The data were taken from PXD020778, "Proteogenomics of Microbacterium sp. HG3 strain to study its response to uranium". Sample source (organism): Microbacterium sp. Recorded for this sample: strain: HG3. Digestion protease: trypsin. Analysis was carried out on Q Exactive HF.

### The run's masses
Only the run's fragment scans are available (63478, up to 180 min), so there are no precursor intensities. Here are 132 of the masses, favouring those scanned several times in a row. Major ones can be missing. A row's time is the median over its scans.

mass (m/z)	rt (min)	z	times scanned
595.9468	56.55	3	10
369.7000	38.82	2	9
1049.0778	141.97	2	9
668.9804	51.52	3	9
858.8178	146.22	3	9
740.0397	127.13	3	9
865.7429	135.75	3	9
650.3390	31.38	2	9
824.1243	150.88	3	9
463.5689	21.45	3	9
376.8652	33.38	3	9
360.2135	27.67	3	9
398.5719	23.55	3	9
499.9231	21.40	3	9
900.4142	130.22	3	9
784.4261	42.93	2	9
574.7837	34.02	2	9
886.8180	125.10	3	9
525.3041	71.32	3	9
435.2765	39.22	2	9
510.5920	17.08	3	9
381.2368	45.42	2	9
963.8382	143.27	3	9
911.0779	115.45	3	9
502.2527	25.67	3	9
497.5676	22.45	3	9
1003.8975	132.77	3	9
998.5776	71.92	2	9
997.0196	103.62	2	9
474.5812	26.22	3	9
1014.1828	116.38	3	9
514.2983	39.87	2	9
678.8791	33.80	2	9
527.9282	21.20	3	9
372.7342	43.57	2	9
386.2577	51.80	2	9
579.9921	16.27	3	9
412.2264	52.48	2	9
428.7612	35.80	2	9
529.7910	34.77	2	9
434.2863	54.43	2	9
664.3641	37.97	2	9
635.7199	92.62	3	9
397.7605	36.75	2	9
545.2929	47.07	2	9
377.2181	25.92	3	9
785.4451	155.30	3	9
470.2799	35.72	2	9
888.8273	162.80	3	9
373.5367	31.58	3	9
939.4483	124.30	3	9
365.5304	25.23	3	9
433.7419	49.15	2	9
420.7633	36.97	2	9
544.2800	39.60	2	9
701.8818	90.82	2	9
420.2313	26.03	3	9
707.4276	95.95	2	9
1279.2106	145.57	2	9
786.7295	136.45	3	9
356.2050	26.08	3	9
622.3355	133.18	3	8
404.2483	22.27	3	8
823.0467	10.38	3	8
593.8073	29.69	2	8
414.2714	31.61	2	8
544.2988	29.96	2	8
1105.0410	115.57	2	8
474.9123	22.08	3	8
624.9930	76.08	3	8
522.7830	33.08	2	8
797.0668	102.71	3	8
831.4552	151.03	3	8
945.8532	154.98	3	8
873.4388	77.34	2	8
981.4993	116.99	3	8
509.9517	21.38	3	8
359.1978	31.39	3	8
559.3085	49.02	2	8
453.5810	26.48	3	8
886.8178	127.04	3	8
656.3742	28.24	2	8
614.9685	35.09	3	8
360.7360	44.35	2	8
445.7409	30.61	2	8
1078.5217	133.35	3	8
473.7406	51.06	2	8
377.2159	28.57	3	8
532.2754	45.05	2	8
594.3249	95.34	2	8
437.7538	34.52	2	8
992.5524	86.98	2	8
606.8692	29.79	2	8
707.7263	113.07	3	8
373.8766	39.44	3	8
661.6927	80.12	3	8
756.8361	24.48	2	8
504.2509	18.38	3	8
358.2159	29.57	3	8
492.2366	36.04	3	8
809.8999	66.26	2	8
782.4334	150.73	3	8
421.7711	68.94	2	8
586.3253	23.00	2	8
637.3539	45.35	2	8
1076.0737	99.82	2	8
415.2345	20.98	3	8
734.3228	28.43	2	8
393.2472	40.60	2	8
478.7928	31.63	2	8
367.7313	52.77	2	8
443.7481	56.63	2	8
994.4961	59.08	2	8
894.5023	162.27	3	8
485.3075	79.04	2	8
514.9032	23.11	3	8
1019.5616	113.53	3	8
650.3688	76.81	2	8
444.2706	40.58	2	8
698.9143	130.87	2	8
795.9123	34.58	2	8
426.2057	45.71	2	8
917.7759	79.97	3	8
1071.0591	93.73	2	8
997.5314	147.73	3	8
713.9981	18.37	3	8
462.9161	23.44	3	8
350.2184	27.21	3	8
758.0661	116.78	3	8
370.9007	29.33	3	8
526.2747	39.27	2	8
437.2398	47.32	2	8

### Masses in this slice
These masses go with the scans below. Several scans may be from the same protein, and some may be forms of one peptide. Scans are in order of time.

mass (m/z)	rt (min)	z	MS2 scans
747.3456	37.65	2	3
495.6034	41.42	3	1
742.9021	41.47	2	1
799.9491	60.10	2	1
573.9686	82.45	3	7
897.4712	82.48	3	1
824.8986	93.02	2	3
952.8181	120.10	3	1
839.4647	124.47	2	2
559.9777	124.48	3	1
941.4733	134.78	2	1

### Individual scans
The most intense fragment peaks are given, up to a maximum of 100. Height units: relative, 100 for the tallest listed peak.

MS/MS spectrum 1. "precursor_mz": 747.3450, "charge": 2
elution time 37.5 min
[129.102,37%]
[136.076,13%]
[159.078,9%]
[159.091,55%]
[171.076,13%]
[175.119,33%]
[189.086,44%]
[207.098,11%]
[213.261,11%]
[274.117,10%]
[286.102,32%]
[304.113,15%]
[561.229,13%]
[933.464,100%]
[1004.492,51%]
Rank 1: STDWAPVRAESSTS
Conf.: highly likely, 90%
Fragment matches: 159.091 [Imm-W], 171.076 [b2-H2O], 189.086 [b2], 207.098 [y2], 286.102 [b3-H2O], 304.113 [b3], 561.229 [b5], 933.464 [y9], 1004.492 [y10]

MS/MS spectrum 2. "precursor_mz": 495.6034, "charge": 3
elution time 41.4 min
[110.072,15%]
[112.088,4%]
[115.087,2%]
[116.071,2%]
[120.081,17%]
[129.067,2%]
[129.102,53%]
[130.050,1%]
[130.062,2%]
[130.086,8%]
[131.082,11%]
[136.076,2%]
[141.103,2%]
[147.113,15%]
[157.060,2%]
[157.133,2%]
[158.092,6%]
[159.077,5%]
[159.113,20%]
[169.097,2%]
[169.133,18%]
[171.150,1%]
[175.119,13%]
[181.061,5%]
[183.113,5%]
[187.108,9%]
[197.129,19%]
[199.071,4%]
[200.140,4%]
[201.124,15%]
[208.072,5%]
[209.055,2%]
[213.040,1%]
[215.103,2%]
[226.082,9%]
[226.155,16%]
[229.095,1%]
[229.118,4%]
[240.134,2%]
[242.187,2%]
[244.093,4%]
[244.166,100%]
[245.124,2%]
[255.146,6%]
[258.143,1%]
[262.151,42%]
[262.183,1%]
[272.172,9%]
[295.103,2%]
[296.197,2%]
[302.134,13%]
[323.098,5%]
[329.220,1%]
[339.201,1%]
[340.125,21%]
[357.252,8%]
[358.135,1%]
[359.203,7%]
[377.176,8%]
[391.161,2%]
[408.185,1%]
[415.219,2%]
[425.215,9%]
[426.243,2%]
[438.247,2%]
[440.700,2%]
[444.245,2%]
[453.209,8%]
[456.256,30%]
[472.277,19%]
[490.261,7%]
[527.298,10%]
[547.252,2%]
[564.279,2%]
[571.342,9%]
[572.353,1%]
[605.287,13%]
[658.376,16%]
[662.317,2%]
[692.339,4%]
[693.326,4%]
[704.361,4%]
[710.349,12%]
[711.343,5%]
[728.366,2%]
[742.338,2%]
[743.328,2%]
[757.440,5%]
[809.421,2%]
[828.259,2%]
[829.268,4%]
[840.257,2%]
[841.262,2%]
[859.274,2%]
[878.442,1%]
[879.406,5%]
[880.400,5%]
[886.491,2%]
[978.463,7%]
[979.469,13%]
Rank 1: ENNLKEVSVDIPK
Conf.: almost certain, 99%
Fragment matches: 129.102 [y1-H2O], 130.086 [y1-NH3], 147.113 [y1], 226.082 [b2-H2O], 226.155 [y2-H2O], 244.093 [b2], 244.166 [y2], 302.134 [internal SVD], 340.125 [b3-H2O], 357.252 [y3], 358.135 [b3], 415.219 [internal EVSV], 444.245 [internal KEVS], 453.209 [b4-H2O], 472.277 [y4], 571.342 [y5], 658.376 [y6], 710.349 [b6-H2O], 757.440 [y7], 809.421 [b7-H2O], 886.491 [y8]

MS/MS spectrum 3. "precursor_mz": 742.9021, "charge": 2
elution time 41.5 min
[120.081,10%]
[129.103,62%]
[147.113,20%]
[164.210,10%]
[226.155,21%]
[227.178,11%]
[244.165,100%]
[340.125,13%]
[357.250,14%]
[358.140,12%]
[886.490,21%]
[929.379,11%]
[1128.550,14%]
The same neutral mass as scan 2, in a different charge state and at about the same time. Recurring here: scan 2's b3, y1, y2, y3 and y8.
Rank 1: ENNLKEVSVDIPK
Conf.: highly likely, 90%
Fragment matches: 129.103 [y1-H2O], 147.113 [y1], 226.155 [y2-H2O], 244.165 [y2], 340.125 [b3-H2O], 357.250 [y3], 358.140 [b3], 886.490 [y8], 1128.550 [b10]

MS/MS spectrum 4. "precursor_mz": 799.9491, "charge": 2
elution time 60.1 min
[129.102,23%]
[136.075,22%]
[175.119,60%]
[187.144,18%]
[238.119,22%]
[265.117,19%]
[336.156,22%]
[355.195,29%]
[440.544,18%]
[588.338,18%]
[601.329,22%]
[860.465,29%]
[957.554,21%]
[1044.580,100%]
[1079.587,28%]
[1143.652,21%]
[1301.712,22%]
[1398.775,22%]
Rank 1: VTPSAVSQQLATLQR
Conf.: almost certain, 99%
Fragment matches: 175.119 [y1], 355.195 [internal PSAV], 588.338 [y5], 957.554 [y8], 1044.580 [y9], 1143.652 [y10], 1301.712 [y12], 1398.775 [y13]

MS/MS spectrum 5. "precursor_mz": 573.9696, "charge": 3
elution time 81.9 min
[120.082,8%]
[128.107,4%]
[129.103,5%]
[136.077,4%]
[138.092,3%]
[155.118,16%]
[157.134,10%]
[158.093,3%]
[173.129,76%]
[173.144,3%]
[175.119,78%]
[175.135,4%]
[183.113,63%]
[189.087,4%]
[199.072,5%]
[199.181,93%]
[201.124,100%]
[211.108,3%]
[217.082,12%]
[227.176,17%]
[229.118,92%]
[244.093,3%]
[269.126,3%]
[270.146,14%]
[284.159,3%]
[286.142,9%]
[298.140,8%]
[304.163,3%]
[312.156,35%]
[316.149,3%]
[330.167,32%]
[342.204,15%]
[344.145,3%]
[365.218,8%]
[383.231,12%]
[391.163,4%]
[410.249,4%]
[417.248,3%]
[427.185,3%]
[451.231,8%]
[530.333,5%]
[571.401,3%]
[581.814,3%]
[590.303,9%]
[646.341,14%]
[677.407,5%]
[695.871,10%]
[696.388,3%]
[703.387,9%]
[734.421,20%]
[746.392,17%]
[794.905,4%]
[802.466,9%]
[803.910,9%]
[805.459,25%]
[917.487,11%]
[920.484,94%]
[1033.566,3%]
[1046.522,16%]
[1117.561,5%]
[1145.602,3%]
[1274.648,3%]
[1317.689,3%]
Rank 1: LDTVEVEDVLRFER
Conf.: almost certain, 99%
Fragment matches: 120.082 [Imm-F], 158.093 [y1-NH3], 175.119 [y1], 189.087 [internal DT-CO], 199.072 [internal DT-H2O], 201.124 [a2], 211.108 [b2-H2O], 217.082 [internal DT], 229.118 [b2], 298.140 [internal DTV-H2O], 304.163 [y2], 312.156 [b3-H2O], 316.149 [internal DTV], 330.167 [b3], 344.145 [internal VED], 410.249 [y6++], 451.231 [y3], 581.814 [y9++], 590.303 [y4-NH3], 646.341 [y10++], 695.871 [y11++], 703.387 [y5-NH3], 746.392 [y12++], 794.905 [y13-H2O++], 802.466 [y6-NH3], 803.910 [y13++], 917.487 [y7-NH3], 1046.522 [y8-NH3], 1145.602 [y9-NH3], 1274.648 [y10-NH3]
Probable co-eluting peptide: LIDAGFILER (2+), giving 227.176 [b2], 342.204 [b3], 417.248 [y3], 530.333 [y4], 734.421 [y6], 805.459 [y7], 920.484 [y8], 1033.566 [y9]

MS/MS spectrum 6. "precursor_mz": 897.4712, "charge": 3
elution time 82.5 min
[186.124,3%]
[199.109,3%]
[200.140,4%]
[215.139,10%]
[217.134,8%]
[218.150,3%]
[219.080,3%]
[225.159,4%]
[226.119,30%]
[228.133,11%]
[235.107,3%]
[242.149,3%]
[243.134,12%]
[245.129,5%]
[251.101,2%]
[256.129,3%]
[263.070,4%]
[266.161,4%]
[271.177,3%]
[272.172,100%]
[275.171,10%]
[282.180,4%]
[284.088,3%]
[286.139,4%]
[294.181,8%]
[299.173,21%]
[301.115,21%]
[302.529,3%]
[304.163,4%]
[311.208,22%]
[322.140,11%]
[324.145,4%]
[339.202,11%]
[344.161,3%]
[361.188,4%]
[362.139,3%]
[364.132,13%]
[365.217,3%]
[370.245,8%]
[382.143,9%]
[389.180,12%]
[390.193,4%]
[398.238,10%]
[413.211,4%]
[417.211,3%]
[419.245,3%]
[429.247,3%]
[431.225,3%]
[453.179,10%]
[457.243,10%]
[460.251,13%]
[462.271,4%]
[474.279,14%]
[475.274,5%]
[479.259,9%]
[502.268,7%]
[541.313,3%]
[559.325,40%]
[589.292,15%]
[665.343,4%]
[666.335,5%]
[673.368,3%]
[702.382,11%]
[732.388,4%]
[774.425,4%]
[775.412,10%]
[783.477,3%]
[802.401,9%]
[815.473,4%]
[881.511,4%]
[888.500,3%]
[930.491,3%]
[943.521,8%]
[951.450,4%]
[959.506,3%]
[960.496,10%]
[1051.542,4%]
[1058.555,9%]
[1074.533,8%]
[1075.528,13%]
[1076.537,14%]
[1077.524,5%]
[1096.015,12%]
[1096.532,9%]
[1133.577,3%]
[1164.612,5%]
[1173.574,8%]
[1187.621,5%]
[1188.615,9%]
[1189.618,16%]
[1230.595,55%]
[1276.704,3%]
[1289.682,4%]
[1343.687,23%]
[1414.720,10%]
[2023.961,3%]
Rank 1: ELVHWHKPFTQVLDWTNPPFAK
Conf.: about even, 50%
Next best: ELVHWHKPFTQVIDWTNPPFAK - about even, 50%
Fragment matches (top candidate): 200.140 [y2-H2O], 215.139 [a2], 218.150 [y2], 243.134 [b2], 365.217 [y3], 457.243 [b7-NH3++], 462.271 [y4], 479.259 [b4], 559.325 [y5], 665.343 [b5], 673.368 [y6], 774.425 [y7], 802.401 [b6], 930.491 [b7], 960.496 [y8], 1075.528 [y9], 1076.537 [y9 M+1], 1188.615 [y10]
Probable co-eluting peptide: GPALYPEGITTDESQEDRIAEMIR (3+), giving 226.119 [b3], 339.202 [b4], 419.245 [y3], 502.268 [b5]

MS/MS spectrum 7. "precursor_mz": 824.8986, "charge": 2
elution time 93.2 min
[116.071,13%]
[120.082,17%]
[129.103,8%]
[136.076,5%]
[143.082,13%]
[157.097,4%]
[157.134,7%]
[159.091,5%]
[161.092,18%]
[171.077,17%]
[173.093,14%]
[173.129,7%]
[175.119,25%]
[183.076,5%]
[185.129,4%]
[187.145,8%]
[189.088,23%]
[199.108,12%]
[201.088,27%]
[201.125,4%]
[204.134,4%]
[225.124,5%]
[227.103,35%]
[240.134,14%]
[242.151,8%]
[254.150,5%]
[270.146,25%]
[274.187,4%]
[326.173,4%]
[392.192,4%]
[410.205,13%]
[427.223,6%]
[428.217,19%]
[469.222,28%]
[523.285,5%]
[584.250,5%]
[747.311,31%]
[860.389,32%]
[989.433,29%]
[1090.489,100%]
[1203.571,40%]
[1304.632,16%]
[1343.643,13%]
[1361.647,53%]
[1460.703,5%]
Rank 1: STVGTITEIYDYMR
Conf.: almost certain, 99%
From: UvrABC system protein A (uvrA, A0AAJ5VDV8, Microbacterium maritypicum)
Fragment matches: 129.103 [internal VG-CO], 136.076 [Imm-Y], 157.097 [internal VG], 161.092 [a2], 171.077 [b2-H2O], 173.129 [internal TV-CO], 175.119 [y1], 189.088 [b2], 201.125 [internal TV], 270.146 [b3-H2O], 428.217 [b5-H2O], 469.222 [y3], 584.250 [y4], 747.311 [y5], 860.389 [y6], 989.433 [y7], 1090.489 [y8], 1203.571 [y9], 1304.632 [y10], 1343.643 [b12], 1361.647 [y11], 1460.703 [y12]

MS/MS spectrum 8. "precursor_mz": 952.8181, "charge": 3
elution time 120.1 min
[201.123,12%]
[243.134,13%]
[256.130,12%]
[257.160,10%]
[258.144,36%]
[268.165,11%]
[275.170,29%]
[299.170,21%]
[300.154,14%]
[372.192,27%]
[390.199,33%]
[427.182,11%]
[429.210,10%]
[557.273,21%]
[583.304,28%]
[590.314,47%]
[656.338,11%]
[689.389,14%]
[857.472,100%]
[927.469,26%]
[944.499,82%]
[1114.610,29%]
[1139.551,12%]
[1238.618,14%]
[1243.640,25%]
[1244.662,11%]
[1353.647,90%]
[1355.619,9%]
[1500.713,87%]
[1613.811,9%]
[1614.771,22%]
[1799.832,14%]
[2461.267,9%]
Rank 1: (pyro)-QFLGQVDRPDVDFIEGLSPAVSIDQK
Conf.: almost certain, 99%
From: UvrABC system protein A (uvrA, A0AAJ5VDV8, Microbacterium maritypicum)
Fragment matches: 201.123 [internal LS], 243.134 [internal IE], 256.130 [internal SPA], 257.160 [y2-H2O], 258.144 [y2-NH3], 268.165 [internal PAV], 275.170 [y2], 299.170 [internal LGQ], 300.154 [internal IEG], 372.192 [b3], 390.199 [y3], 427.182 [internal PDVD], 429.210 [b4], 557.273 [b5], 590.314 [y5], 656.338 [b6], 689.389 [y6], 857.472 [y8], 927.469 [b8], 944.499 [y9], 1114.610 [y11], 1139.551 [b10], 1238.618 [b11], 1243.640 [y12], 1353.647 [b12], 1500.713 [b13], 1613.811 [b14]

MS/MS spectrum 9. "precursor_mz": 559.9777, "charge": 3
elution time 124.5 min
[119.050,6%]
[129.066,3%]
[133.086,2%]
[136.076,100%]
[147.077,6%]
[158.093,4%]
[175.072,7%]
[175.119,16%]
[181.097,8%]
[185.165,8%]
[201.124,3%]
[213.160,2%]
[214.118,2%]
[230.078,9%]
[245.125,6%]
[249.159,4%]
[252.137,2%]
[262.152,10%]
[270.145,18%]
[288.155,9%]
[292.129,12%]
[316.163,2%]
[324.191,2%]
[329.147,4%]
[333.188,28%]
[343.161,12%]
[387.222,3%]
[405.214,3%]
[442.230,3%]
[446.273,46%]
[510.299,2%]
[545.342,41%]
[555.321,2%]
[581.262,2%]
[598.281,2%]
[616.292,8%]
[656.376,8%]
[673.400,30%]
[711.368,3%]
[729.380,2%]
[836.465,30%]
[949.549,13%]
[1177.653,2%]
Rank 1: SSLVNDILYQVLASR
Conf.: almost certain, 99%
From: UvrABC system protein A (uvrA, A0AAJ5VDV8, Microbacterium maritypicum)
Fragment matches: 136.076 [Imm-Y], 147.077 [a2], 158.093 [y1-NH3], 175.072 [b2], 175.119 [y1], 185.165 [internal LV-CO], 201.124 [internal SL], 213.160 [internal LV], 214.118 [internal VN], 230.078 [internal ND], 245.125 [y2-NH3], 262.152 [y2], 270.145 [b3-H2O], 288.155 [b3], 292.129 [internal YQ], 316.163 [y3-NH3], 329.147 [internal VND], 333.188 [y3], 343.161 [internal NDI], 387.222 [b4], 405.214 [internal LYQ], 442.230 [internal LVND], 446.273 [y4], 545.342 [y5], 598.281 [b6-H2O], 616.292 [b6], 656.376 [y6-NH3], 673.400 [y6], 711.368 [b7-H2O], 729.380 [b7], 836.465 [y7], 949.549 [y8], 1177.653 [y10]

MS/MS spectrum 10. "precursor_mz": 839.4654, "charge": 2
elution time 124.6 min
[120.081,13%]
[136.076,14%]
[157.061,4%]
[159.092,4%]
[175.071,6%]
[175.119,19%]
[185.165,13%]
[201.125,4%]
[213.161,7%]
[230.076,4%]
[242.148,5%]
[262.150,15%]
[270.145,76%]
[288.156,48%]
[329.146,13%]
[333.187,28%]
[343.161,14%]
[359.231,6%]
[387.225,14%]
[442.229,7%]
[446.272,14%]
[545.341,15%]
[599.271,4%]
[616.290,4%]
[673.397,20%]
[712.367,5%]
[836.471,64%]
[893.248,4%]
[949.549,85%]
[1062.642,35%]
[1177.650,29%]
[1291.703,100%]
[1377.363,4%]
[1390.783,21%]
The same neutral mass as scan 9, at another charge and at about the same time. Shared peaks include that scan's y2, y3, y4, y5, y6, y7, y8 and y10.
Rank 1: SSLVNDILYQVLASR
Conf.: almost certain, 99%
From: UvrABC system protein A (uvrA, A0AAJ5VDV8, Microbacterium maritypicum)
Fragment matches: 136.076 [Imm-Y], 157.061 [b2-H2O], 175.071 [b2], 175.119 [y1], 185.165 [internal LV-CO], 201.125 [internal SL], 213.161 [internal LV], 230.076 [internal ND], 262.150 [y2], 270.145 [b3-H2O], 288.156 [b3], 329.146 [internal VND], 333.187 [y3], 343.161 [internal NDI], 359.231 [a4], 387.225 [b4], 442.229 [internal LVND], 446.272 [y4], 545.341 [y5], 599.271 [b6-NH3], 616.290 [b6], 673.397 [y6], 836.471 [y7], 949.549 [y8], 1062.642 [y9], 1177.650 [y10], 1291.703 [y11], 1390.783 [y12]

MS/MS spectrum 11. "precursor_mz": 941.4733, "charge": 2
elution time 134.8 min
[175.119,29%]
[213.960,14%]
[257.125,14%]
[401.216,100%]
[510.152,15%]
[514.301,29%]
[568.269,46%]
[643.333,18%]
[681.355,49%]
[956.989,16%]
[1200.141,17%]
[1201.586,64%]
Rank 1: (pyro)-QTVQQIADQLMELPER
Conf.: highly likely, 90%
From: UvrABC system protein A (uvrA, A0AAJ5VDV8, Microbacterium maritypicum)
Fragment matches: 175.119 [y1], 257.125 [internal QQ], 401.216 [y3], 514.301 [y4], 568.269 [b5], 643.333 [y5], 681.355 [b6], 1201.586 [y10]

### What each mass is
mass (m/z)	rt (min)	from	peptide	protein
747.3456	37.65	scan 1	STDWAPVRAESSTS	-
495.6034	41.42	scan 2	ENNLKEVSVDIPK	-
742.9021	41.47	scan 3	ENNLKEVSVDIPK	-
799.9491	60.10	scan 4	VTPSAVSQQLATLQR	-
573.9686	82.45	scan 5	LDTVEVEDVLRFER	-
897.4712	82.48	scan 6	ELVHWHKPFTQVLDWTNPPFAK (I or L uncertain)	-
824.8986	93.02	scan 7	STVGTITEIYDYMR	uvrA
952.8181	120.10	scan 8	(pyro)-QFLGQVDRPDVDFIEGLSPAVSIDQK	uvrA
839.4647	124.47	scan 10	SSLVNDILYQVLASR	uvrA
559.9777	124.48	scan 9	SSLVNDILYQVLASR	uvrA
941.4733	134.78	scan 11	(pyro)-QTVQQIADQLMELPER	uvrA

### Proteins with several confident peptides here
- Scans 7, 8, 9, 10 and 11: 4 peptides of UvrABC system protein A (uvrA, A0AAJ5VDV8, Microbacterium maritypicum). These scans cover residues 71-96, 104-117, 138-153 and 660-674 of its 962 residues.